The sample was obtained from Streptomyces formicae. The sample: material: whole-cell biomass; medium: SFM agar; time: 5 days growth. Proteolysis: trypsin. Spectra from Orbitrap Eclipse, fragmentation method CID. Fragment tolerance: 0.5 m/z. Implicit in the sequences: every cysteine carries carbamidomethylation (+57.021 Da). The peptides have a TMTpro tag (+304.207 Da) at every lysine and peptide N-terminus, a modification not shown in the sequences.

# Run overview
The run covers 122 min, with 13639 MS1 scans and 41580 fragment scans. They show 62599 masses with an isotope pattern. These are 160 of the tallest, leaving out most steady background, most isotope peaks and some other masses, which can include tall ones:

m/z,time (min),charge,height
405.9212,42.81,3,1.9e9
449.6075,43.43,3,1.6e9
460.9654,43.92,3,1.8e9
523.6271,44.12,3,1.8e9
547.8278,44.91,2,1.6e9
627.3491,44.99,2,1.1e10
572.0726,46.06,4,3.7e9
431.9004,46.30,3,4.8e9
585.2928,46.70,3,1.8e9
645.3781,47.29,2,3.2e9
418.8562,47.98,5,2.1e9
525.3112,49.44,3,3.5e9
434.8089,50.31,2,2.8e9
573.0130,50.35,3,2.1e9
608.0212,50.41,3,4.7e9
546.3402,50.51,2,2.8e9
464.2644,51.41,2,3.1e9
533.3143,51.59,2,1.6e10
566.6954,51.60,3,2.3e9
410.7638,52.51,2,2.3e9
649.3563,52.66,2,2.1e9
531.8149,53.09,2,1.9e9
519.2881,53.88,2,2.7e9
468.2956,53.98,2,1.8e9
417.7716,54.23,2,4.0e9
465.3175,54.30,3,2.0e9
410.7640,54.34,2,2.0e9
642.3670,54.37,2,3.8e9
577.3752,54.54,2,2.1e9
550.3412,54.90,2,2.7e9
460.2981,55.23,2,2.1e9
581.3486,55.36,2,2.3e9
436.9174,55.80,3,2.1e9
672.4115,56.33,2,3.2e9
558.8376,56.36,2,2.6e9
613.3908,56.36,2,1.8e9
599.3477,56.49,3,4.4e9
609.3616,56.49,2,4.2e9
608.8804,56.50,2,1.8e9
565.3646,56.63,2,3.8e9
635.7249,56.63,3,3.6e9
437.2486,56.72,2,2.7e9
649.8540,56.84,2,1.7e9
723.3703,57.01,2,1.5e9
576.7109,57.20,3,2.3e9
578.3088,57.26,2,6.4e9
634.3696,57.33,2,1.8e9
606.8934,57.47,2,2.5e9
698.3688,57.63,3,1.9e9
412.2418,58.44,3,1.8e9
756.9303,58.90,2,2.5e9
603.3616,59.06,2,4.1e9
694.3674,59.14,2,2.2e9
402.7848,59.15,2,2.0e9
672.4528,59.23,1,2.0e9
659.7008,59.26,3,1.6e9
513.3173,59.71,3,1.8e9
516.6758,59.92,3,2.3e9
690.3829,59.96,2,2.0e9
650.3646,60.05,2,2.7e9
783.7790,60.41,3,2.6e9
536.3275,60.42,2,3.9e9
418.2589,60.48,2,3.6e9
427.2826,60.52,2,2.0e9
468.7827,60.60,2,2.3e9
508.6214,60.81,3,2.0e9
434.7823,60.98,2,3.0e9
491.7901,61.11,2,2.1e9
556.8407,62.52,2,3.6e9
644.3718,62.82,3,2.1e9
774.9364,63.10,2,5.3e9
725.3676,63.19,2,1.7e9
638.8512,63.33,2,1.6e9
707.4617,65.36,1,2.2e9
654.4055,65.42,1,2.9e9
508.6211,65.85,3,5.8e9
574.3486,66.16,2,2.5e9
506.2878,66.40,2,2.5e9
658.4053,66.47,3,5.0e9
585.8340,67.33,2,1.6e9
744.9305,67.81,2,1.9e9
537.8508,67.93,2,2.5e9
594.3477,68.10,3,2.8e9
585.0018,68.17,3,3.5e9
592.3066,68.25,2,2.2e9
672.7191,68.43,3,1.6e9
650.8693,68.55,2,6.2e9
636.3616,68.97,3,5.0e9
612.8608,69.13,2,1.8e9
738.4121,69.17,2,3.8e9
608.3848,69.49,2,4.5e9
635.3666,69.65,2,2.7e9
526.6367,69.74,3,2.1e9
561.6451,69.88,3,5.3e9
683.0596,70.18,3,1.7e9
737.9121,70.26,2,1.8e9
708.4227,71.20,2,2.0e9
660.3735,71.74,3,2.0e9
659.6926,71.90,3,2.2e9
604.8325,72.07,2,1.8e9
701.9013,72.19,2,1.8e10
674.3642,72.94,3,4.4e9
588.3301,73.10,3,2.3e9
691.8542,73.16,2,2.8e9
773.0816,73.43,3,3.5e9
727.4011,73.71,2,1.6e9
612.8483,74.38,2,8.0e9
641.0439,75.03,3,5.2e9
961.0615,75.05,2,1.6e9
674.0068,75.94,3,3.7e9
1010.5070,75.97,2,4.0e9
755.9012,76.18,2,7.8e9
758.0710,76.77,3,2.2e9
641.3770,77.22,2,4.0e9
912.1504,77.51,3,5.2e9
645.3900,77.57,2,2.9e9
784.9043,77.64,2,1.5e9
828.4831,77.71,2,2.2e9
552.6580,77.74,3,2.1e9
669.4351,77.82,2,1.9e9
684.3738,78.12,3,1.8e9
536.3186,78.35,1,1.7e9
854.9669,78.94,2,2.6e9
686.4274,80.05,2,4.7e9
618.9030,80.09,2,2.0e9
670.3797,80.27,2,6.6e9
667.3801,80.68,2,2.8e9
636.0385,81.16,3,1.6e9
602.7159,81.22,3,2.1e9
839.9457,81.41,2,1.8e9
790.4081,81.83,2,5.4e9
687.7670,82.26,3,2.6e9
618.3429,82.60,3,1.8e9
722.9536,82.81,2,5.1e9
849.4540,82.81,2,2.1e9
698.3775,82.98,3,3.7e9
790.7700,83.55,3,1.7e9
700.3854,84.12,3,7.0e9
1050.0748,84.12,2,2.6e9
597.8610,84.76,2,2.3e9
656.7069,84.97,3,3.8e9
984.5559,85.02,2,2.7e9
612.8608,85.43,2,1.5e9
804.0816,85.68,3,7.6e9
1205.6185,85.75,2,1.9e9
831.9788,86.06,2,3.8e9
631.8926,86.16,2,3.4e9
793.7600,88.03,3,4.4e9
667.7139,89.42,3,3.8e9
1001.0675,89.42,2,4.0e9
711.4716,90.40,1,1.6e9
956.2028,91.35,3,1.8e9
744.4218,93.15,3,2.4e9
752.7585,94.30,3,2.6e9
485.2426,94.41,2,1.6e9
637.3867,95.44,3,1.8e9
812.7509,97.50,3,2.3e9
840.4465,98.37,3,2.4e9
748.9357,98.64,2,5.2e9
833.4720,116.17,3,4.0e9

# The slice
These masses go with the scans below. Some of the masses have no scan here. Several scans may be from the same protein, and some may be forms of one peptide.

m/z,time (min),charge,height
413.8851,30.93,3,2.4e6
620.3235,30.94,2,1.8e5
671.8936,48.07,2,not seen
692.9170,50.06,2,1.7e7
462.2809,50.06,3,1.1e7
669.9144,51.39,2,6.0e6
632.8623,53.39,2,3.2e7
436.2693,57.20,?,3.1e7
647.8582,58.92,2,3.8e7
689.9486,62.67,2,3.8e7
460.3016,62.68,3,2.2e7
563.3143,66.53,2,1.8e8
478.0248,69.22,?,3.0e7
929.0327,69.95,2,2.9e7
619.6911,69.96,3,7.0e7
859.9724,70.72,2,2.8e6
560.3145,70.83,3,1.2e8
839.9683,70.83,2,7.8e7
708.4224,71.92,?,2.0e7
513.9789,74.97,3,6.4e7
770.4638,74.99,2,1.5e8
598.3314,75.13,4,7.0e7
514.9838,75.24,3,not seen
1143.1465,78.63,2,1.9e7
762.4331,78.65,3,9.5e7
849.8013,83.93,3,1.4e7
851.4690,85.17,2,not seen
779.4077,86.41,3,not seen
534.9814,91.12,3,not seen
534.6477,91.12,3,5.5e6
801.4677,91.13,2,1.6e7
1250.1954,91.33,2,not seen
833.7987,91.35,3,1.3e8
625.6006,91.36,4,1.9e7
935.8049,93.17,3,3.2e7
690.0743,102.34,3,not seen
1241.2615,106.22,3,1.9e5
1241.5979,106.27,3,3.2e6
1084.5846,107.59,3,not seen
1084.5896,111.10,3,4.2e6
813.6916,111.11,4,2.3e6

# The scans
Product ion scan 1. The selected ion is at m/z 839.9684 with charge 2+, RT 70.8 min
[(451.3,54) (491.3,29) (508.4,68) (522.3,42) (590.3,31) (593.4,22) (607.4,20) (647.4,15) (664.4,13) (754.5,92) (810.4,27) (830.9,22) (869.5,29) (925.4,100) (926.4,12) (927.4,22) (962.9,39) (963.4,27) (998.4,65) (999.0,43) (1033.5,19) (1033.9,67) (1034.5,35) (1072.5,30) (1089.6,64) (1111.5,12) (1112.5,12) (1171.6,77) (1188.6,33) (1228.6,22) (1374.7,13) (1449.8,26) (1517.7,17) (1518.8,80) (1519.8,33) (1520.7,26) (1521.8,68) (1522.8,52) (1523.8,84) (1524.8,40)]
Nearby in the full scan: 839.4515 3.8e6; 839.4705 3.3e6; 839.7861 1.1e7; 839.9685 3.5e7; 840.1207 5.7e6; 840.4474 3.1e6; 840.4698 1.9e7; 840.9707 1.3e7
Assigned peaks: y1+ (451.3) | y2+ (508.4) | y3+ (607.4) | y4+ (754.5) | y5+ (869.5) | y7+ (1089.6) | y8+ (1188.6) | b2+ (491.3) | b3+ (590.3) | b4+ (647.4) | b5+ (810.4) | b6+ (925.4) | b7+ (1072.5) | b8+ (1171.6) | b9+ (1228.6) | p-H2O++ (830.9) | b6+ isotope (926.4)
Top hit: GEVGYDFVGK 0.99
From: Protein-export membrane protein SecF (secF, A0A291Q488)

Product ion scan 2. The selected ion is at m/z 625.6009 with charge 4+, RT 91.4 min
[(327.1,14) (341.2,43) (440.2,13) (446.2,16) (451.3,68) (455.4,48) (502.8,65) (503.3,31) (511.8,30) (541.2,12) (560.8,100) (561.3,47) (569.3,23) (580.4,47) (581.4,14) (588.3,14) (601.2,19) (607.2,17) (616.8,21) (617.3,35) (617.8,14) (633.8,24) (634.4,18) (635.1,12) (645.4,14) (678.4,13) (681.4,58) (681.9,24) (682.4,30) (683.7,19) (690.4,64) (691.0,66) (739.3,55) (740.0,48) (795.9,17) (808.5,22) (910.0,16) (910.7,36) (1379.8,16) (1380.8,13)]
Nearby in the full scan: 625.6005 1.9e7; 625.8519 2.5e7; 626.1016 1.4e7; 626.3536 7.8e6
Assigned peaks: y1+ (451.3) | y2+ (580.4) | y3+ (681.4) | y3++ (341.2) | y8++ (617.3) | y9++ (681.9) | y10++ (739.3) | b3+ (588.3) | b4+ (645.4) | b5+ (808.5) | b8++ (569.3) | b9++ (633.8) | b10+ (1379.8) | b10++ (690.4) | b14++ (910.0) | y5++ or b6++ (455.4) | y7++ or b8-H2O++ (560.8) | y11++ or b12++ (795.9) | y2+ isotope (581.4) | b10+ isotope (1380.8)
Top hit: LAVGYTLDEIPNDITEK 0.99
From: Carbamoyl phosphate synthase large chain (carB, A0A291Q485)

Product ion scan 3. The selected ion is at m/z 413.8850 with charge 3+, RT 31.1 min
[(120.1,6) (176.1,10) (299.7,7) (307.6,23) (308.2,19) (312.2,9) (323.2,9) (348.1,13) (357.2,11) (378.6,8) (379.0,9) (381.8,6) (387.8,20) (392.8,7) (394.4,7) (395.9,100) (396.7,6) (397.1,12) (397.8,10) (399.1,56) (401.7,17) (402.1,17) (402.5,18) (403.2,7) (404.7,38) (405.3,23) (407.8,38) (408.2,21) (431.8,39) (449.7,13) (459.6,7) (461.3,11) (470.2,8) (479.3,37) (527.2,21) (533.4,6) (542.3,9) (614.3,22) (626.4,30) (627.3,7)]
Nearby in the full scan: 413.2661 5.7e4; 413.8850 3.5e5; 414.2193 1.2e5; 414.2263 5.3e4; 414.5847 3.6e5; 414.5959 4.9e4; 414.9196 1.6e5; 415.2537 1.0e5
Assigned peaks: y2+ (312.2) | y3+ (399.1) | y4+ (527.2) | y5+ (614.3) | y5++ (307.6) | b2+ (479.3) | b3+ (626.4) | b4++ (357.2) | b7++ (533.4) | b2-H2O+ (461.3) | p-H2O+++ (408.2) | imm F (120.1) | b3+ isotope (627.3)
Top hit: SSFSQSHR 0.99
From: DUF5667 domain-containing protein (KY5_4535c, A0A291QDM1)

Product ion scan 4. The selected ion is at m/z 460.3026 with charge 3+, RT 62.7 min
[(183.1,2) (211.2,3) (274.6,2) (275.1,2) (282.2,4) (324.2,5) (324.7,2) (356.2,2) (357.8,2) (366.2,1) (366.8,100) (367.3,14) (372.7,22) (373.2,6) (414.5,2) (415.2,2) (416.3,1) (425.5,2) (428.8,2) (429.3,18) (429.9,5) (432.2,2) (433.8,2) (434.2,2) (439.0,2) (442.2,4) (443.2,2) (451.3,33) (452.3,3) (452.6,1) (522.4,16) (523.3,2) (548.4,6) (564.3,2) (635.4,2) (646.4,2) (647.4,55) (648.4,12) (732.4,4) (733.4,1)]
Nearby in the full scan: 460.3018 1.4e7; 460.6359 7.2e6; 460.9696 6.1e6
Assigned peaks: y1+ (451.3) | y2+ (522.4) | y4+ (732.4) | y4++ (366.8) | b3+ (548.4) | b4+ (647.4) | b4++ (324.2) | b5++ (372.7) | b6++ (429.3) | y1+ isotope (452.3) | y2+ isotope (523.3) | b4+ isotope (648.4) | y4+ isotope (733.4)
Top hit: ATAVPLAK 0.99
From: Carbamoyl phosphate synthase large chain (carB, A0A291Q485)

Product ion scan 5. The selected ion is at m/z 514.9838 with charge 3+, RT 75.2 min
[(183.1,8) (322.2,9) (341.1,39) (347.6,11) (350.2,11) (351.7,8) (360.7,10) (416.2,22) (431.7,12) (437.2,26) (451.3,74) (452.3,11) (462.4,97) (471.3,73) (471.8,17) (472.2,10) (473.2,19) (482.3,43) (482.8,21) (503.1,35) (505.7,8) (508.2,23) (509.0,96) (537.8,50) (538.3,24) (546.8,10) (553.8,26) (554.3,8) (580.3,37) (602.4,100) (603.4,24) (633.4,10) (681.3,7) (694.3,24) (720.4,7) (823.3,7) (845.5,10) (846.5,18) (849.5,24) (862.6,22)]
Assigned peaks: y1+ (451.3) | y2+ (580.3) | y3+ (681.3) | y5++ (471.3) | b3+ (602.4) | b4++ (350.2) | b5+ (862.6) | b5++ (431.7) | b6++ (482.3) | b7++ (546.8) | y7-H2O++ (554.3) | b7-H2O++ (537.8) | y3++ or b4-H2O++ (341.1) | p-H2O+++ (509.0) | y1+ isotope (452.3) | b3+ isotope (603.4)
Top hit: LLAPYTEK 0.98
From: Aminopeptidase N (KY5_2782, A0A291Q7N3)

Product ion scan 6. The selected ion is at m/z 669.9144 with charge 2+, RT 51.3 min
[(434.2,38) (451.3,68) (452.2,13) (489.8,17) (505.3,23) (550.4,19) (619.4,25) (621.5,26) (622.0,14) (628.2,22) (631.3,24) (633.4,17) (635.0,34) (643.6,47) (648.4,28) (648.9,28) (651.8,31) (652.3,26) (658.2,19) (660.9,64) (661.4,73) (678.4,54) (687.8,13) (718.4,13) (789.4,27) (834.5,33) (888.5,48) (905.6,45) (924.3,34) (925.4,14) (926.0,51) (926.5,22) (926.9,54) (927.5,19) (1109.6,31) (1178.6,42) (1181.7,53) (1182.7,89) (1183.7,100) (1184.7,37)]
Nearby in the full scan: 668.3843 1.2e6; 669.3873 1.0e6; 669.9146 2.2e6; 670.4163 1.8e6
Assigned peaks: y1+ (451.3) | y2+ (550.4) | y3+ (621.5) | y4+ (678.4) | y6+ (834.5) | y7+ (905.6) | b1+ (434.2) | b2+ (505.3) | b5+ (718.4) | b6+ (789.4) | b7+ (888.5) | p-H2O++ (660.9) | y1+ isotope (452.2)
Top hit: EAGVGAVK 0.99
From: 3-methyl-2-oxobutanoate hydroxymethyltransferase (panB, A0A291Q6P2)

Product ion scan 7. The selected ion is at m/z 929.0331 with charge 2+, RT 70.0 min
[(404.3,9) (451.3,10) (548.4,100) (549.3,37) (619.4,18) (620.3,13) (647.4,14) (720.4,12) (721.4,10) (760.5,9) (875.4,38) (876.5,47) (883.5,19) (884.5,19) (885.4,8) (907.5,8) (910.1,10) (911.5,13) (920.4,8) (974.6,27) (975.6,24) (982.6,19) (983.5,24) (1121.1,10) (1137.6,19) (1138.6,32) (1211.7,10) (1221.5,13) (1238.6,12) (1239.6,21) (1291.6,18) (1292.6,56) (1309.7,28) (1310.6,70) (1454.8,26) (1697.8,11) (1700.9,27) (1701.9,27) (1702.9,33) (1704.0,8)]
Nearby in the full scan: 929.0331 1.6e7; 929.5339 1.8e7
Assigned peaks: y1+ (451.3) | y2+ (548.4) | y3+ (619.4) | y4+ (720.4) | y5+ (883.5) | y6+ (982.6) | b1+ (404.3) | b4+ (647.4) | b5+ (760.5) | b6+ (875.4) | b7+ (974.6) | b8+ (1137.6) | b9+ (1238.6) | b10+ (1309.7) | b10-H2O+ (1291.6) | y2+ isotope (549.3)
Top hit: VGGEIDVYTAPK 0.99
From: Anti-sigma factor antagonist (J4032_02285, A0ABY3WIS6)

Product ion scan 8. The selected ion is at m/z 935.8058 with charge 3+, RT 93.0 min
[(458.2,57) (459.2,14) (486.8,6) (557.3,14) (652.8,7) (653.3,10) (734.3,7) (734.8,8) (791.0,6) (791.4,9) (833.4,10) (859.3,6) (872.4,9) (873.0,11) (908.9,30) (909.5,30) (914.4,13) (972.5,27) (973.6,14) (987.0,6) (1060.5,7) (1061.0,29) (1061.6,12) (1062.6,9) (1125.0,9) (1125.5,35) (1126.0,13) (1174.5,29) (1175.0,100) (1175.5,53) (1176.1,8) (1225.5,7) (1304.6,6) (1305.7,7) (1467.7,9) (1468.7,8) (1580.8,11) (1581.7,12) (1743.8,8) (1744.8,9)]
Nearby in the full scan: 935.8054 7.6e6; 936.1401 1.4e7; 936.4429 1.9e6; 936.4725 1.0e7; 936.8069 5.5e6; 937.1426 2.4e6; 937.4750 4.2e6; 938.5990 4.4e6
Assigned peaks: y4+ (458.2) | y5+ (557.3) | y7+ (833.4) | y10+ (1225.5) | y16++ (972.5) | b9+ (1304.6) | b9++ (652.8) | b10+ (1467.7) | b10++ (734.8) | b11+ (1580.8) | b11++ (791.4) | b12+ (1743.8) | b12++ (872.4) | b14++ (987.0) | b15++ (1061.0) | b16++ (1125.5) | b17++ (1175.0) | y18-H2O++ (1061.6) | y4+ isotope (459.2) | b10+ isotope (1468.7) | b11+ isotope (1581.7) | b12+ isotope (1744.8)
Top hit: FVDPVDQQAYLYTQFEVPDAR 0.90
From: Aminopeptidase N (KY5_2782, A0A291Q7N3)

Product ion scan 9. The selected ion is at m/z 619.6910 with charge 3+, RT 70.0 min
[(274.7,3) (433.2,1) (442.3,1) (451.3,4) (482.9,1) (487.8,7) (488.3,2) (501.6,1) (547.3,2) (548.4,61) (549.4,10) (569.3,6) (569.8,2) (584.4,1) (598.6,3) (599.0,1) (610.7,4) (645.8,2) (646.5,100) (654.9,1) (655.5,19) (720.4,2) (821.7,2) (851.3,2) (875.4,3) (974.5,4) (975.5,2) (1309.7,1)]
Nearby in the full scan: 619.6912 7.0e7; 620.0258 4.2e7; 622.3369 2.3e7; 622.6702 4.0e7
The same neutral mass as scan 7, at another charge and at about the same time. Recurring here: scan 7's b6+, b7+, y1+, y2+ and y4+.
Assigned peaks: y1+ (451.3) | y2+ (548.4) | y2++ (274.7) | y4+ (720.4) | b6+ (875.4) | b7+ (974.5) | b7++ (487.8) | b8++ (569.3) | b10++ (655.5) | b9-H2O++ (610.7) | b10-H2O++ (646.5) | b7+ isotope (975.5)
Top hit: VGGEIDVYTAPK 0.99
From: Anti-sigma factor antagonist (J4032_02285, A0ABY3WIS6)

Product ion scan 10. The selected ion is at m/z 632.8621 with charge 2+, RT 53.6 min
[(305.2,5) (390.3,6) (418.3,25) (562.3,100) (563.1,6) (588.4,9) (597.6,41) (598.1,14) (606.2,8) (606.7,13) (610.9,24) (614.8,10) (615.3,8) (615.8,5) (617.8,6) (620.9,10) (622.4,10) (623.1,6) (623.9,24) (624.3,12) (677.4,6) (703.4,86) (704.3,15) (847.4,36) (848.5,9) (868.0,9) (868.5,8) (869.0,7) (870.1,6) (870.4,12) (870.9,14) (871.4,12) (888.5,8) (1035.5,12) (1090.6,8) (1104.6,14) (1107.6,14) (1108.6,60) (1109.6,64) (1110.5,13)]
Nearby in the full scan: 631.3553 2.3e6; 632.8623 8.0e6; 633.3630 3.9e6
Assigned peaks: y5+ (562.3) | y6+ (677.4) | y8+ (847.4) | b1+ (418.3) | b3+ (588.4) | b4+ (703.4) | b6+ (888.5) | b8+ (1090.6) | b6-H2O+ (870.4) | a1+ (390.3) | p-H2O++ (623.9) | y5+ isotope (563.1) | b4+ isotope (704.3) | y8+ isotope (848.5)
Top hit: IGIDANTTR 0.99
From: 2-isopropylmalate synthase (leuA, A0A291Q7F8)

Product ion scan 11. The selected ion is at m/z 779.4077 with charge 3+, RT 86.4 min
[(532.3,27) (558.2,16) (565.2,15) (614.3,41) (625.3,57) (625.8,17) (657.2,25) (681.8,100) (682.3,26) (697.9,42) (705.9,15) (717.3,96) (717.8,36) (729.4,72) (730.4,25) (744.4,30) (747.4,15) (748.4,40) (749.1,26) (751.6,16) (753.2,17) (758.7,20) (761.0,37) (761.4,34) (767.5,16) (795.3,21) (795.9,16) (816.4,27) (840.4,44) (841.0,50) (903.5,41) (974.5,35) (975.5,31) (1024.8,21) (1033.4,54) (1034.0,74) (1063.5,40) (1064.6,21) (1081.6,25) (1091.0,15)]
Assigned peaks: y6+ (614.3) | y7+ (729.4) | y8+ (816.4) | y9+ (903.5) | y10+ (974.5) | b8+ (1063.5) | b8++ (532.3) | b10++ (681.8) | b11++ (717.3) | b12++ (761.0) | b19++ (1081.6) | b8+ isotope (1064.6)
Top hit: ATLDATDAWLASSDPSAALR 0.90
From: Aminopeptidase N (KY5_2782, A0A291Q7N3)

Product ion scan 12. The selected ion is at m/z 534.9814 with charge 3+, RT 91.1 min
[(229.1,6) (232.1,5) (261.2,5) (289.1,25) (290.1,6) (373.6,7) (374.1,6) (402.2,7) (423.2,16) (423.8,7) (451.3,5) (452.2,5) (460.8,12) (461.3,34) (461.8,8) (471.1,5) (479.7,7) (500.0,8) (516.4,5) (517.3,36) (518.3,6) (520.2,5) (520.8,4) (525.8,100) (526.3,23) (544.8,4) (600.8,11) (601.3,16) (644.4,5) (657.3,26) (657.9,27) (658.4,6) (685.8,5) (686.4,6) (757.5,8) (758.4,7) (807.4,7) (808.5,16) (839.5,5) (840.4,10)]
Assigned peaks: y2+ (232.1) | y3+ (289.1) | y4+ (402.2) | y6+ (644.4) | y7+ (757.5) | b6++ (423.2) | b7++ (479.7) | b9++ (601.3) | b10++ (657.9)
Top hit: QAGNAVLELLGGR as its M+1 isotope 0.90
From: Cytochrome-C3 hydrogenase alpha chain (KY5_7225, A0A291QLA7)

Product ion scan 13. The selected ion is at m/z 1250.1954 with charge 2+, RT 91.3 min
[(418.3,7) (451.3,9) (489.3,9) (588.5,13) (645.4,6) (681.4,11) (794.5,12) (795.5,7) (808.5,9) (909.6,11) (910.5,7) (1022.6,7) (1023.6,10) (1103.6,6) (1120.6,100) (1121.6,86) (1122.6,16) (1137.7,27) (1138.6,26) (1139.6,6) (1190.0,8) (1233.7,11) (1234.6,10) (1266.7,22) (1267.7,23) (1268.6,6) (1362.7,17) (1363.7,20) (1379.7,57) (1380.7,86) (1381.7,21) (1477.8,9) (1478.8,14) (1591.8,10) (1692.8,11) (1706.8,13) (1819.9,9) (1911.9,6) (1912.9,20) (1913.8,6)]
Same neutral mass as scan 2, at another charge and at about the same time. Recurring here: scan 2's b3+, b4+, b5+, b10+, y1+ and y3+.
Assigned peaks: y1+ (451.3) | y3+ (681.4) | y4+ (794.5) | y6+ (1023.6) | y7+ (1120.6) | y8+ (1233.7) | y9+ (1362.7) | y10+ (1477.8) | y14+ (1911.9) | b1+ (418.3) | b2+ (489.3) | b3+ (588.5) | b4+ (645.4) | b5+ (808.5) | b7+ (1022.6) | b8+ (1137.7) | b9+ (1266.7) | b10+ (1379.7) | y7-NH3+ (1103.6) | y5+ or b6+ (909.6) | y4+ isotope (795.5) | y7+ isotope (1121.6) | y8+ isotope (1234.6)
Top hit: LAVGYTLDEIPNDITEK 0.99
From: Carbamoyl phosphate synthase large chain (carB, A0A291Q485)

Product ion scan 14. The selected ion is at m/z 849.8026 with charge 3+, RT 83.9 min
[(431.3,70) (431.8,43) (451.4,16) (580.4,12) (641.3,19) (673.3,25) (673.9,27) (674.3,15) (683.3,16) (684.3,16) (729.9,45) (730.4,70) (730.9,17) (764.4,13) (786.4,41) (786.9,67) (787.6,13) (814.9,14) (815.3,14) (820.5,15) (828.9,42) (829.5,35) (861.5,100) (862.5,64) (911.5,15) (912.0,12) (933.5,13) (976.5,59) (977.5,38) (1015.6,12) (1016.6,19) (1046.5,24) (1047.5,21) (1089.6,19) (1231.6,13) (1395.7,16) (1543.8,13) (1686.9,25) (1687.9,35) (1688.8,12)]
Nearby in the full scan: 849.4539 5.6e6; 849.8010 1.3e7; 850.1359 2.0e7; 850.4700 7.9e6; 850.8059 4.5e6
Assigned peaks: y1+ (451.4) | y2+ (580.4) | y4+ (764.4) | y5+ (861.5) | y5++ (431.3) | y6+ (976.5) | y7+ (1089.6) | b5+ (820.5) | b6+ (933.5) | b7+ (1046.5) | b10+ (1231.6) | b12++ (673.9) | b13++ (730.4) | b14++ (786.4) | b15+ (1686.9) | y5+ isotope (862.5) | y6+ isotope (977.5)
Top hit: SQNEGLLGGAGGLLDPPSEK 0.99
From: DUF5667 domain-containing protein (KY5_4535c, A0A291QDM1)

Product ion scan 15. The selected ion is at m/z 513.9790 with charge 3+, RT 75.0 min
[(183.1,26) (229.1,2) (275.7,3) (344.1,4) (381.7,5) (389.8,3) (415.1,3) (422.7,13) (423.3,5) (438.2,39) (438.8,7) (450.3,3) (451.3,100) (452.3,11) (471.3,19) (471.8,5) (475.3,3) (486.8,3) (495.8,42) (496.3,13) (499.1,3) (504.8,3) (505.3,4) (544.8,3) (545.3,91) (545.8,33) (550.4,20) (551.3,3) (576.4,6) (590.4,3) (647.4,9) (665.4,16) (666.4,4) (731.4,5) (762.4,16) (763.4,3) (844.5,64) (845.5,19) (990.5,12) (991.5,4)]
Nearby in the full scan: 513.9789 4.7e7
Assigned peaks: y1+ (451.3) | y2+ (550.4) | y2++ (275.7) | y3+ (665.4) | y4++ (389.8) | b2+ (505.3) | b3+ (576.4) | b4+ (647.4) | b5+ (762.4) | b5++ (381.7) | b6++ (438.2) | b7+ (990.5) | b7++ (495.8) | b8++ (545.3) | b7-H2O++ (486.8) | y1+ isotope (452.3) | y2+ isotope (551.3) | y3+ isotope (666.4) | b5+ isotope (763.4) | b7+ isotope (991.5)
Top hit: SLAADLDVK 0.99
From: Protein-export membrane protein SecF (secF, A0A291Q488)

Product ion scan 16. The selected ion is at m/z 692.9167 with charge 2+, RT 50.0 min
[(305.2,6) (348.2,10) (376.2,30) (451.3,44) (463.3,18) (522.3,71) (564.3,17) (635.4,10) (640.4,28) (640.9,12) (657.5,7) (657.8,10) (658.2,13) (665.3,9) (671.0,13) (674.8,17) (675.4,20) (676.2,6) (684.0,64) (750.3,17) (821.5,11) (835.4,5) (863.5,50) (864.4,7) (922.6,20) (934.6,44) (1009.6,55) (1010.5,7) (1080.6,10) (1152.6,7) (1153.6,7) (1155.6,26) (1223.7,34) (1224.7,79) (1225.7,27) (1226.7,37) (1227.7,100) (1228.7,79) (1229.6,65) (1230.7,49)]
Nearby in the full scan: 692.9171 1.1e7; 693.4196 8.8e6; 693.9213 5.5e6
Assigned peaks: y1+ (451.3) | y2+ (522.3) | y3+ (635.4) | y5+ (821.5) | y6+ (922.6) | y7+ (1009.6) | b1+ (376.2) | b2+ (463.3) | b3+ (564.3) | b5+ (750.3) | b6+ (863.5) | b7+ (934.6) | b4-H2O+ (675.4) | a1+ (348.2) | a6+ (835.4) | p-H2O++ (684.0) | b4-H2O+ isotope (676.2) | b6+ isotope (864.4) | y7+ isotope (1010.5)
Top hit: ASTEGIAK 0.90
From: Carbamoyl phosphate synthase large chain (carB, A0A291Q485)

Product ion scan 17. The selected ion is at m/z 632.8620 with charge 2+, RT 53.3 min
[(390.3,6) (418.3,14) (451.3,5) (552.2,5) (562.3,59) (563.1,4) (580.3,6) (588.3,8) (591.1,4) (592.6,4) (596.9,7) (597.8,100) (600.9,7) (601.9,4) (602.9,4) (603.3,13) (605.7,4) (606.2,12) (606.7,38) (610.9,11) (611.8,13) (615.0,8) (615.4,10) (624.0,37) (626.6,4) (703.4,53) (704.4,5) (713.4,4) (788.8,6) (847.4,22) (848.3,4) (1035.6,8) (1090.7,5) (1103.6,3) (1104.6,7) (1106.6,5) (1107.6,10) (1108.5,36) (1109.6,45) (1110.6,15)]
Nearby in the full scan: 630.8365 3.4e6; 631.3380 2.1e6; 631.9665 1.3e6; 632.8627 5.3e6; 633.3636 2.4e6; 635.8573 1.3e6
Same precursor as scan 10 and at about the same time. Recurring here: scan 10's b1+, b3+, b4+, b8+, y5+ and y8+.
Assigned peaks: y5+ (562.3) | y8+ (847.4) | b1+ (418.3) | b3+ (588.3) | b4+ (703.4) | b8+ (1090.7) | a1+ (390.3) | p-H2O++ (624.0) | y5+ isotope (563.1) | b4+ isotope (704.4) | y8+ isotope (848.3)
Top hit: IGIDANTTR 0.95
From: 2-isopropylmalate synthase (leuA, A0A291Q7F8)

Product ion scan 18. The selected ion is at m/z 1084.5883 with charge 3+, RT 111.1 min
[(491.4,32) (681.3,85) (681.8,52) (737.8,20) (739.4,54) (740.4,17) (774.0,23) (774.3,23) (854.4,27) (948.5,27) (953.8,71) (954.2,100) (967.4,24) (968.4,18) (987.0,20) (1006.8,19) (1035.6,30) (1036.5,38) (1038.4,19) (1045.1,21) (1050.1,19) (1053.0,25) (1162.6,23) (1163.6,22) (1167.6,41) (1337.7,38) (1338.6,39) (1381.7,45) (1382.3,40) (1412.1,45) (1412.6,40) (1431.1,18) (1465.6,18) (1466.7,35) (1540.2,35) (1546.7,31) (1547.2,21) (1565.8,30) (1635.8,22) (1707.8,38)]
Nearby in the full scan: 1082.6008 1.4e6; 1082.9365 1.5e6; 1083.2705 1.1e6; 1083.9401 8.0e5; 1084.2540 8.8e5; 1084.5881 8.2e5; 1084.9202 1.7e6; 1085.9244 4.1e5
Assigned peaks: y7+ (739.4) | y8+ (854.4) | y9+ (967.4) | y10+ (1038.4) | y11+ (1167.6) | y13+ (1337.7) | y16+ (1635.8) | y27++ (1381.7) | y28++ (1431.1) | y28+++ (954.2) | b2+ (491.4) | b8+ (1162.6) | b10++ (681.3) | b11++ (737.8) | b17++ (987.0) | b25++ (1412.1) | a7+ (1035.6) | y15-NH3++ or y15-H2O++ (774.3) | y7+ isotope (740.4) | y9+ isotope (968.4) | y13+ isotope (1338.6)
Top hit: SVPCLTTVQALAAAVQGIEALN[Deamidated]HGDVGVR 0.85
From: Carbamoyl phosphate synthase large chain (carB, A0A291Q485)

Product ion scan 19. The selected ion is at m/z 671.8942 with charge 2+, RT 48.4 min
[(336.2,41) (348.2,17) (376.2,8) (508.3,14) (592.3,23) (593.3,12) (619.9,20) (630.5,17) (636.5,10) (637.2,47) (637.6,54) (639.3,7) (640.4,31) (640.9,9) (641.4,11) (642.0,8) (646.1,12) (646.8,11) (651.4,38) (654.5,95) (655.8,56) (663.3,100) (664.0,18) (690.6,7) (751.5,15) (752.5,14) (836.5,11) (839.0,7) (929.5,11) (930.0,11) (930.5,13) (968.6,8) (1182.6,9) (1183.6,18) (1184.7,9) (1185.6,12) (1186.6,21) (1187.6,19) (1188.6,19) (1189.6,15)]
Assigned peaks: nothing assigned
Top hit: no peptide assigned

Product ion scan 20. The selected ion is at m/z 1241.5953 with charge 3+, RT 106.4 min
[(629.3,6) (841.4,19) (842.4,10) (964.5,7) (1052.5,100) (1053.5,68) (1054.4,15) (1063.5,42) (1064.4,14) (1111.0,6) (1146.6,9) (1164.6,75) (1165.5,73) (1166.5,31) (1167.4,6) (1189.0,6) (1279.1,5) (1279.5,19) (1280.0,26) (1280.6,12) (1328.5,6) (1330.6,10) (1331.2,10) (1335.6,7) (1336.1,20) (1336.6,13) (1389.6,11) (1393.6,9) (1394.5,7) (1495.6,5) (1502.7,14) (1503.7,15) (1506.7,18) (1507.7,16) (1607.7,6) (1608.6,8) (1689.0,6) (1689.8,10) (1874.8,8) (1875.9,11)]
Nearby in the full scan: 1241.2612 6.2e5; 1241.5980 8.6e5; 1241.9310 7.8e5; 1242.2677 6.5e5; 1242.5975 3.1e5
Assigned peaks: y5+ (629.3) | y7+ (841.4) | y9+ (1052.5) | y10+ (1165.5) | y11+ (1328.5) | y18++ (1111.0) | y22++ (1280.0) | y23++ (1330.6) | b7+ (964.5) | b8+ (1063.5) | b9+ (1164.6) | b12+ (1389.6) | b13+ (1502.7) | b14+ (1689.0) | b16+ (1874.8) | b21++ (1279.1) | b22++ (1336.1) | b9-H2O+ (1146.6) | y7+ isotope (842.4) | y9+ isotope (1053.5) | b8+ isotope (1064.4) | y10+ isotope (1166.5) | b13+ isotope (1503.7)
Top hit: TDAEGGEVTPGAIWSVFQDEYLPNPDNPWGR as its M+1 isotope 0.85
From: 2-isopropylmalate synthase (leuA, A0A291Q7F8)

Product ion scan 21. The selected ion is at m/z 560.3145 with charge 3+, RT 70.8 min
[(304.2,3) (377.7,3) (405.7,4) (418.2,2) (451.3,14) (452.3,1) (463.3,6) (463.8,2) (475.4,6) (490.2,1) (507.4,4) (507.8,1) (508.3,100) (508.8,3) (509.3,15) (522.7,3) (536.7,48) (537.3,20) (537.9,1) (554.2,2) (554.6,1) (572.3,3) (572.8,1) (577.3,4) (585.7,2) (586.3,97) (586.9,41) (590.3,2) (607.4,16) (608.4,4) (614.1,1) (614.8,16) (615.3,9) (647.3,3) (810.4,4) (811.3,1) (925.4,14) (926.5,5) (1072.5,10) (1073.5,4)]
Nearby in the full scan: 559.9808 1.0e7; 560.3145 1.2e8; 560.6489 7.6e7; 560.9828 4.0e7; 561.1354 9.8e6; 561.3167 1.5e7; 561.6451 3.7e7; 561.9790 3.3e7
Same neutral mass as scan 1, in a different charge state and at about the same time. Recurring here: that scan's b3+, b4+, b5+, b6+, b7+, y1+, y2+ and y3+.
Assigned peaks: y1+ (451.3) | y2+ (508.3) | y3+ (607.4) | y3++ (304.2) | y4++ (377.7) | b3+ (590.3) | b4+ (647.3) | b5+ (810.4) | b5++ (405.7) | b6+ (925.4) | b7+ (1072.5) | b7++ (536.7) | b8++ (586.3) | b9++ (614.8) | b3-H2O+ (572.3) | b8-H2O++ (577.3) | y1+ isotope (452.3) | y3+ isotope (608.4) | b5+ isotope (811.3) | b6+ isotope (926.5) | b7+ isotope (1073.5)
Top hit: GEVGYDFVGK 0.99
From: Protein-export membrane protein SecF (secF, A0A291Q488)

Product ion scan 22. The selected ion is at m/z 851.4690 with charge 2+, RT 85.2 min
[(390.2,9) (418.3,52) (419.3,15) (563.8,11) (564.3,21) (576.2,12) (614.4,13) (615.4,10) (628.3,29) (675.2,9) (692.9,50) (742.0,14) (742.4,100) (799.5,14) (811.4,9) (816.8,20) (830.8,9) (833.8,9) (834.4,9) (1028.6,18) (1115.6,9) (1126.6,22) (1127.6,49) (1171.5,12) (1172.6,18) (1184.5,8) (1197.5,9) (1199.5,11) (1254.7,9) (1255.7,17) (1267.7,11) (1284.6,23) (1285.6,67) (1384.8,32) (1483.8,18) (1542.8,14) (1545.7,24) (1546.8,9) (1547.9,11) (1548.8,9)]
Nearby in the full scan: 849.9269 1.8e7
Assigned peaks: y6+ (576.2) | y7+ (675.2) | y13+ (1284.6) | b1+ (418.3) | b3+ (614.4) | b4+ (742.4) | b8+ (1126.6) | b10+ (1254.7) | y13-NH3+ (1267.7) | a1+ (390.2) | b1+ isotope (419.3)
Top hit: LPVQLGDVGAEVNS 0.90
From: DUF5667 domain-containing protein (KY5_4535c, A0A291QDM1)

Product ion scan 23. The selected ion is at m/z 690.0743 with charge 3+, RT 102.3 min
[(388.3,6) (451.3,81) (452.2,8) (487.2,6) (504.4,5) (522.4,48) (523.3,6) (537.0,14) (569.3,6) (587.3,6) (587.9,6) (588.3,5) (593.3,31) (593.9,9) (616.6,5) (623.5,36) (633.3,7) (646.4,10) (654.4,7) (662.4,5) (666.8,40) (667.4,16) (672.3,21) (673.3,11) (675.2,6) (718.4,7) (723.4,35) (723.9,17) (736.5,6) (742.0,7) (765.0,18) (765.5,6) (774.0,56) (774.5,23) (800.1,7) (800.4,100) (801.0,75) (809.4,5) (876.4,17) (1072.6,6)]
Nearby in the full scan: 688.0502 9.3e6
Assigned peaks: y1+ (451.3) | y2+ (522.4) | y3+ (623.5) | y4+ (736.5) | y9++ (646.4) | b3+ (662.4) | b5+ (876.4) | b6++ (487.2) | b7+ (1072.6) | b7++ (537.0) | b8++ (593.3) | b9++ (666.8) | b10++ (723.4) | b11++ (774.0) | y2-H2O+ (504.4) | y4-H2O+ (718.4) | y8-H2O++ (587.9) | b11-H2O++ (765.0) | b12-H2O++ (800.4) | y1+ isotope (452.2) | y2+ isotope (523.3)
Top hit: EMPDVPVLFLTAK 0.98
From: Putative two-component system response regulator (KY5_3941c, A0A291QB75)

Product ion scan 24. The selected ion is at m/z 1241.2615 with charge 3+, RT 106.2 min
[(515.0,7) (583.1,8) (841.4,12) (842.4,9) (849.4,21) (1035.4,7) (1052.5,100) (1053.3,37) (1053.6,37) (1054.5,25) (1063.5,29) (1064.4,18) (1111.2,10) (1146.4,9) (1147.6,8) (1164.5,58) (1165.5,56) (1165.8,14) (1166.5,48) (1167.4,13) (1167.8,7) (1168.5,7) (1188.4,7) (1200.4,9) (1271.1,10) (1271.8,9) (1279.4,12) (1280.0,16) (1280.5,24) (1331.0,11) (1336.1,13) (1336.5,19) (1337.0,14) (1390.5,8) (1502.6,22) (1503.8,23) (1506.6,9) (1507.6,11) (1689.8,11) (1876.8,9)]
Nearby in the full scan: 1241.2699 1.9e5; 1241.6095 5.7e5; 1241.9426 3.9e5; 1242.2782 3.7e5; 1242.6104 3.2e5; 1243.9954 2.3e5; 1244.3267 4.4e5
Assigned peaks: y4+ (515.0) | y7+ (841.4) | y9+ (1052.5) | y10+ (1165.8) | y22++ (1280.0) | b8+ (1063.5) | b9+ (1164.5) | b13+ (1502.6) | b22++ (1336.1) | b9-H2O+ (1146.4) | b20-H2O++ (1188.4) | b8+ isotope (1064.4) | b13+ isotope (1503.8)
Top hit: TDAEGGEVTPGAIWSVFQDEYLPNPDNPWGR 0.90
From: 2-isopropylmalate synthase (leuA, A0A291Q7F8)

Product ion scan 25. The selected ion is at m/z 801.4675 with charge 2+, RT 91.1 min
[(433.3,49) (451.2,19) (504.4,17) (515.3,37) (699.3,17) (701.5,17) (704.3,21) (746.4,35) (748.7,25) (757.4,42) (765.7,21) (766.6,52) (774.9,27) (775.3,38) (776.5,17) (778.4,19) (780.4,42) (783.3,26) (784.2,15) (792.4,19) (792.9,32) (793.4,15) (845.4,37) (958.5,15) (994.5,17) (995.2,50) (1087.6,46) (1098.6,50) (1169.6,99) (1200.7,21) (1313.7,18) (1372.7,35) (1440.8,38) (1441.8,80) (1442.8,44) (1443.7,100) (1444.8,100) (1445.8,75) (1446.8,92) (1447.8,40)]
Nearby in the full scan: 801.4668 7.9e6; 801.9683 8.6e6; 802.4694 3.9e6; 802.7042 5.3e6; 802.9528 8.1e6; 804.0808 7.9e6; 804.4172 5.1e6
Assigned peaks: y5+ (515.3) | y7+ (757.4) | y11+ (1098.6) | y12+ (1169.6) | b1+ (433.3) | b2+ (504.4) | b5+ (746.4) | b6+ (845.4) | b7+ (958.5) | b8+ (1087.6) | b9+ (1200.7) | b10+ (1313.7) | p-H2O++ (792.9)
Top hit: QAGNAVLELLGGR 0.99
From: Cytochrome-C3 hydrogenase alpha chain (KY5_7225, A0A291QLA7)

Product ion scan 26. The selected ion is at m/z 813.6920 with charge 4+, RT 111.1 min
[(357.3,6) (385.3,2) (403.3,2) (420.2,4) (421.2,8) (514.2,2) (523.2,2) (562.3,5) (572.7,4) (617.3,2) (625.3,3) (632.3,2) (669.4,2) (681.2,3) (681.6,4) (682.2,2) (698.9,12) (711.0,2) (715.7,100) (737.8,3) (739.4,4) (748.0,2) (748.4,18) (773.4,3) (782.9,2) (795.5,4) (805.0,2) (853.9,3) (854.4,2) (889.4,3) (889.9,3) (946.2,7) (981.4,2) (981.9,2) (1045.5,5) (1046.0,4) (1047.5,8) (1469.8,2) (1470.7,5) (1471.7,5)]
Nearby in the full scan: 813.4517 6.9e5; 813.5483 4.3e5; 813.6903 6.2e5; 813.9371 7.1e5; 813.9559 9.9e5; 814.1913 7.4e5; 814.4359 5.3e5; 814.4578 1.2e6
Assigned peaks: y7+ (739.4) | y8+ (854.4) | y15++ (782.9) | y17++ (853.9) | y18++ (889.4) | y19++ (946.2) | y20++ (981.4) | b4+ (748.4)
Top hit: SVPCLTTVQALAAAVQGIEALN[Deamidated]HGDVGVR 0.85
From: Carbamoyl phosphate synthase large chain (carB, A0A291Q485)

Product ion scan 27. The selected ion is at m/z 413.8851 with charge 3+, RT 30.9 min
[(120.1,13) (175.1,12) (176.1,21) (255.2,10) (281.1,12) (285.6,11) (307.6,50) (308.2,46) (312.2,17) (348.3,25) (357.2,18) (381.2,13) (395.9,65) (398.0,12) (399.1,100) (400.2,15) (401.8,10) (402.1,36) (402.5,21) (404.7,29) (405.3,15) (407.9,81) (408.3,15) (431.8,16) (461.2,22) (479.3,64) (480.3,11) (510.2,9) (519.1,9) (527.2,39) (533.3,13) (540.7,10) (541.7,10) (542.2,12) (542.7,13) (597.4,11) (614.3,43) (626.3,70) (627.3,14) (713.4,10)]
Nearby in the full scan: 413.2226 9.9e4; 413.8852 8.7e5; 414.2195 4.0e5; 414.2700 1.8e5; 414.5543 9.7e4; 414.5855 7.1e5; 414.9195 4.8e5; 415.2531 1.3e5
Same precursor as scan 3 and at about the same time. The peaks in common include scan 3's b3+, b4++, b7++, y2+, y3+, y4+, y5+ and y5++.
Assigned peaks: y1+ (175.1) | y2+ (312.2) | y3+ (399.1) | y4+ (527.2) | y5+ (614.3) | y5++ (307.6) | b2+ (479.3) | b3+ (626.3) | b4+ (713.4) | b4++ (357.2) | b7++ (533.3) | y4-NH3+ (510.2) | b2-H2O+ (461.2) | b4-H2O++ (348.3) | y6++ or y3-H2O+ (381.2) | p-H2O+++ (407.9) | imm F (120.1) | y3+ isotope (400.2) | b2+ isotope (480.3) | b3+ isotope (627.3)
Top hit: SSFSQSHR 0.99
From: DUF5667 domain-containing protein (KY5_4535c, A0A291QDM1)

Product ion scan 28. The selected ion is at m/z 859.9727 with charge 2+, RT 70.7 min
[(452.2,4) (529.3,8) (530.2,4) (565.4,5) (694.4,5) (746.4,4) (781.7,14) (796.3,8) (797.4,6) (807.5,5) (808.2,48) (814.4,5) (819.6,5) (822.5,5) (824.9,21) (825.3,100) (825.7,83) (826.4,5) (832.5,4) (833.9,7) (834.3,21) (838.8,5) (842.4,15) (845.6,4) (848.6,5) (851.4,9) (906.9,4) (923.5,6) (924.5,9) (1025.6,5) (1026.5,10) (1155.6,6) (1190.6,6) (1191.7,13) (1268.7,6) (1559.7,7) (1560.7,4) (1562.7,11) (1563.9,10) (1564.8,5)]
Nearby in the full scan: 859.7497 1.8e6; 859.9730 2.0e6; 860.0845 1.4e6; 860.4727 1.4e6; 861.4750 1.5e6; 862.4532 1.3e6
Assigned peaks: y4+ (529.3) | y7+ (796.3) | y10+ (1025.6) | b1+ (452.2) | b2+ (565.4) | b3+ (694.4) | b5+ (822.5) | b6+ (923.5) | b9+ (1190.6)
Top hit: FLEGATPAVPEQR 0.80
From: DUF5667 domain-containing protein (KY5_4535c, A0A291QDM1), if the peptide is right

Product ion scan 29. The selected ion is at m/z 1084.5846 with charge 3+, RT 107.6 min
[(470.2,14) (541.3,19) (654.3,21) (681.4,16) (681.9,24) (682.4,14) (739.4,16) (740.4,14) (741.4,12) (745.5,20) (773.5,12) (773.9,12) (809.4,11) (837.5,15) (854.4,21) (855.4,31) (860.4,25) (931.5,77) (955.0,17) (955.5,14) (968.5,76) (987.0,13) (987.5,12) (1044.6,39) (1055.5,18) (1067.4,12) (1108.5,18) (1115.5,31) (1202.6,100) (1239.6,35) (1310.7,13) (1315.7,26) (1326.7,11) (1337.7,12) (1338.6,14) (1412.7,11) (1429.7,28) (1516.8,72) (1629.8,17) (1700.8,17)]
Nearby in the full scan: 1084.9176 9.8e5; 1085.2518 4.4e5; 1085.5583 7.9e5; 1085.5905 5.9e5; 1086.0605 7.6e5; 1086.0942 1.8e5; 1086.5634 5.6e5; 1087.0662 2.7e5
Assigned peaks: y7+ (739.4) | y8+ (854.4) | y13+ (1337.7) | b10++ (681.4) | b17++ (987.0) | y8-NH3+ (837.5) | y15-H2O++ or b12++ (773.9) | y16-H2O++ or b13++ (809.4)
Top hit: SVPCLTTVQALAAAVQGIEALN[Deamidated]HGDVGVR 0.50
From: Carbamoyl phosphate synthase large chain (carB, A0A291Q485), if the peptide is right

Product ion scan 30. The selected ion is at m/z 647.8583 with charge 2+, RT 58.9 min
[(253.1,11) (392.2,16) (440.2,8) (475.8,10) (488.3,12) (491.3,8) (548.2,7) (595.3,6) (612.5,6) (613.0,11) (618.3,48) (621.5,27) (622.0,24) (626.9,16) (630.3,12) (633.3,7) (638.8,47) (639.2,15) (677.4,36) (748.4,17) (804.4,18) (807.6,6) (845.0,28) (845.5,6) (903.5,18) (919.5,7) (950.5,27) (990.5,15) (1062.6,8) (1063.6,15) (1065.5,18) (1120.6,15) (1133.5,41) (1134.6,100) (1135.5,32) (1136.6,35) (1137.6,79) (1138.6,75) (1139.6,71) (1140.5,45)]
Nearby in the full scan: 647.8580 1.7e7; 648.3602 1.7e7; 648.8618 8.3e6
Assigned peaks: y6+ (618.3) | y8+ (804.4) | y9+ (903.5) | b1+ (392.2) | b2+ (491.3) | b3+ (548.2) | b4+ (677.4) | b5+ (748.4) | b7+ (950.5) | b8+ (1063.6) | b9+ (1120.6) | p-H2O++ (638.8)
Top hit: SVGEAMAIGR 0.99
From: Carbamoyl phosphate synthase large chain (carB, A0A291Q485)

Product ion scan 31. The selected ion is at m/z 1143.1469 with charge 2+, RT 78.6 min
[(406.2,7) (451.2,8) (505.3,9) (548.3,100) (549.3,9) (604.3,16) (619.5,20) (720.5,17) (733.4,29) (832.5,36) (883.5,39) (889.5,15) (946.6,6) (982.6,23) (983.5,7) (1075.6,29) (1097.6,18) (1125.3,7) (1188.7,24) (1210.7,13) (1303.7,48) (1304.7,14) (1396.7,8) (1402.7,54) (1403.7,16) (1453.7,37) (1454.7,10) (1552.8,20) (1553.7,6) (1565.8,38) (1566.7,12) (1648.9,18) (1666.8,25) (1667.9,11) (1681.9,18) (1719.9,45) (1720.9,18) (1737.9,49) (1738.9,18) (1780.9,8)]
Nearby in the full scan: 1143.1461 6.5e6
Compared with scan 7, this peptide measures about 428.23 Da heavier. Shared peaks include that scan's y1+, y2+, y3+, y4+, y5+ and y6+. Moved by the same mass: that scan's b1+ to 832.5 (b5+ here), b4+ to 1075.6 (b8+ here), b5+ to 1188.7 (b9+ here), b6+ to 1303.7 (b10+ here), b7+ to 1402.7 (b11+ here).
Assigned peaks: y1+ (451.2) | y2+ (548.3) | y3+ (619.5) | y4+ (720.5) | y5+ (883.5) | y6+ (982.6) | y7+ (1097.6) | y8+ (1210.7) | y10+ (1396.7) | y11+ (1453.7) | y12+ (1552.8) | y13+ (1681.9) | y14+ (1780.9) | b1+ (406.2) | b2+ (505.3) | b3+ (604.3) | b4+ (733.4) | b5+ (832.5) | b6+ (889.5) | b7+ (946.6) | b8+ (1075.6) | b9+ (1188.7) | b10+ (1303.7) | b11+ (1402.7) | b12+ (1565.8) | b13+ (1666.8) | b14+ (1737.9) | b13-H2O+ (1648.9) | b14-H2O+ (1719.9) | y2+ isotope (549.3) | y6+ isotope (983.5) | b10+ isotope (1304.7) | b11+ isotope (1403.7) | y11+ isotope (1454.7) | y12+ isotope (1553.7) | b12+ isotope (1566.7) | b13+ isotope (1667.9) | b14-H2O+ isotope (1720.9) | b14+ isotope (1738.9)
Top hit: TVVEVGGEIDVYTAPK 0.99
From: Anti-sigma factor antagonist (J4032_02285, A0ABY3WIS6)

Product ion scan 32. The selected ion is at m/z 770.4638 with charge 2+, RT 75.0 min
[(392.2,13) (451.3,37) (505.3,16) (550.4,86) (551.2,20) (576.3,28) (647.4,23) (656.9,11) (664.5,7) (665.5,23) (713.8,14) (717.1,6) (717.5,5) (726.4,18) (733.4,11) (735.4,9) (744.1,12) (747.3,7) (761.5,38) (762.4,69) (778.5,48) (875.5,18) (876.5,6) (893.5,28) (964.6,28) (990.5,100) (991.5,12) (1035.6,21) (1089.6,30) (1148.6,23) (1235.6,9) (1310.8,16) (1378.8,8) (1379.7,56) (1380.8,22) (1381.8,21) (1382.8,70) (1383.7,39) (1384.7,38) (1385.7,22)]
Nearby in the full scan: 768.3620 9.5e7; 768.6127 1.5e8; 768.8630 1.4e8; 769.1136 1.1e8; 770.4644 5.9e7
The same neutral mass as scan 15, in a different charge state and at about the same time. The peaks in common include scan 15's b2+, b3+, b4+, b5+, b7+, y1+, y2+ and y3+.
Assigned peaks: y1+ (451.3) | y2+ (550.4) | y3+ (665.5) | y4+ (778.5) | y5+ (893.5) | y6+ (964.6) | y7+ (1035.6) | y8+ (1148.6) | b1+ (392.2) | b2+ (505.3) | b3+ (576.3) | b4+ (647.4) | b5+ (762.4) | b6+ (875.5) | b7+ (990.5) | b8+ (1089.6) | p-H2O++ (761.5) | y2+ isotope (551.2) | b7+ isotope (991.5)
Top hit: SLAADLDVK 0.99
From: Protein-export membrane protein SecF (secF, A0A291Q488)

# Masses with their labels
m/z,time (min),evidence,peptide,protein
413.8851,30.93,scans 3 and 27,SSFSQSHR,DUF5667 domain-containing protein (A0A291QDM1)
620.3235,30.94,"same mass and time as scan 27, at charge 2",SSFSQSHR,DUF5667 domain-containing protein (A0A291QDM1)
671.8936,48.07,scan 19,unassigned,-
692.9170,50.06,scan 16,ASTEGIAK,carB
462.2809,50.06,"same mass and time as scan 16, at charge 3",ASTEGIAK,carB
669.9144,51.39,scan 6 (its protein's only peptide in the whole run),EAGVGAVK,panB (rests on one peptide)
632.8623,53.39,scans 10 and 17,IGIDANTTR,leuA
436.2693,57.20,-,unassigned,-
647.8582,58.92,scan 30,SVGEAMAIGR,carB
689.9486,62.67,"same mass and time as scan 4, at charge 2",ATAVPLAK,carB
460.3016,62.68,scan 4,ATAVPLAK,carB
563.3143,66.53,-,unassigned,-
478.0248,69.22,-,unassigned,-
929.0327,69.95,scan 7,VGGEIDVYTAPK,Anti-sigma factor antagonist (A0ABY3WIS6)
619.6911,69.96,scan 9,VGGEIDVYTAPK,Anti-sigma factor antagonist (A0ABY3WIS6)
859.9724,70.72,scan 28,FLEGATPAVPEQR (uncertain),"DUF5667 domain-containing protein (A0A291QDM1), if the peptide is right"
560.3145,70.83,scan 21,GEVGYDFVGK,secF
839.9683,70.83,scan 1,GEVGYDFVGK,secF
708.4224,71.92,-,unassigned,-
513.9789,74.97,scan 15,SLAADLDVK,secF
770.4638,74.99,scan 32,SLAADLDVK,secF
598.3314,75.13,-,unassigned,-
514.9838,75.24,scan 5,LLAPYTEK,Aminopeptidase N (A0A291Q7N3)
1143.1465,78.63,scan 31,TVVEVGGEIDVYTAPK,Anti-sigma factor antagonist (A0ABY3WIS6)
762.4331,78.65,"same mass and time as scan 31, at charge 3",TVVEVGGEIDVYTAPK,Anti-sigma factor antagonist (A0ABY3WIS6)
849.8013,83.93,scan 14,SQNEGLLGGAGGLLDPPSEK,DUF5667 domain-containing protein (A0A291QDM1)
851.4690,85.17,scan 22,LPVQLGDVGAEVNS,DUF5667 domain-containing protein (A0A291QDM1)
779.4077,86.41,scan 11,ATLDATDAWLASSDPSAALR,Aminopeptidase N (A0A291Q7N3)
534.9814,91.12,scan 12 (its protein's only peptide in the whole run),QAGNAVLELLGGR as its M+1 isotope,Cytochrome-C3 hydrogenase alpha chain (A0A291QLA7) (rests on one peptide)
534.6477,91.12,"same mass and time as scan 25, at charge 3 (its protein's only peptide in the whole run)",QAGNAVLELLGGR,Cytochrome-C3 hydrogenase alpha chain (A0A291QLA7) (rests on one peptide)
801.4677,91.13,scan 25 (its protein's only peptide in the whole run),QAGNAVLELLGGR,Cytochrome-C3 hydrogenase alpha chain (A0A291QLA7) (rests on one peptide)
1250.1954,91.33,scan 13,LAVGYTLDEIPNDITEK,carB
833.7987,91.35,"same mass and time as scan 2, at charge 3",LAVGYTLDEIPNDITEK,carB
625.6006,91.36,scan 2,LAVGYTLDEIPNDITEK,carB
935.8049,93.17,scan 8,FVDPVDQQAYLYTQFEVPDAR,Aminopeptidase N (A0A291Q7N3)
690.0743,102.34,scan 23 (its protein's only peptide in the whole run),EMPDVPVLFLTAK,Putative two-component system response regulator (A0A291QB75) (rests on one peptide)
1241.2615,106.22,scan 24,TDAEGGEVTPGAIWSVFQDEYLPNPDNPWGR,leuA
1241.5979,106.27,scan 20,TDAEGGEVTPGAIWSVFQDEYLPNPDNPWGR as its M+1 isotope,leuA
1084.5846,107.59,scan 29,SVPCLTTVQALAAAVQGIEALN[Deamidated]HGDVGVR (only a guess),"carB, if the peptide is right"
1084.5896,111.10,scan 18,SVPCLTTVQALAAAVQGIEALN[Deamidated]HGDVGVR,carB
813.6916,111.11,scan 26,SVPCLTTVQALAAAVQGIEALN[Deamidated]HGDVGVR,carB

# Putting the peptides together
- Scans 1, 15, 21 and 32: 2 peptides of Protein-export membrane protein SecF (secF, A0A291Q488). These scans cover residues 14-23 and 111-119 of its 375 residues.
- Scans 2, 4, 13, 16, 18, 26 and 30: 5 peptides of Carbamoyl phosphate synthase large chain (carB, A0A291Q485). These scans cover residues 332-348, 385-394, 814-821, 859-866 and 1060-1088 of its 1102 residues. Scan 29 may belong here too.
- Scans 3, 14, 22 and 27: 3 peptides of DUF5667 domain-containing protein (KY5_4535c, A0A291QDM1). These scans cover residues 240-247, 257-270 and 342-361 of its 406 residues. Scan 28 may belong here too.
- Scans 5, 8 and 11: 3 peptides of Aminopeptidase N (KY5_2782, A0A291Q7N3). These scans cover residues 115-135, 775-782 and 815-834 of its 855 residues.
- Scans 7, 9 and 31: 2 peptides of Anti-sigma factor antagonist (J4032_02285, A0ABY3WIS6). These scans cover residues 18-33 of its 117 residues.
- Scans 10, 17, 20 and 24: 2 peptides of 2-isopropylmalate synthase (leuA, A0A291Q7F8). These scans cover residues 433-463 and 550-558 of its 573 residues.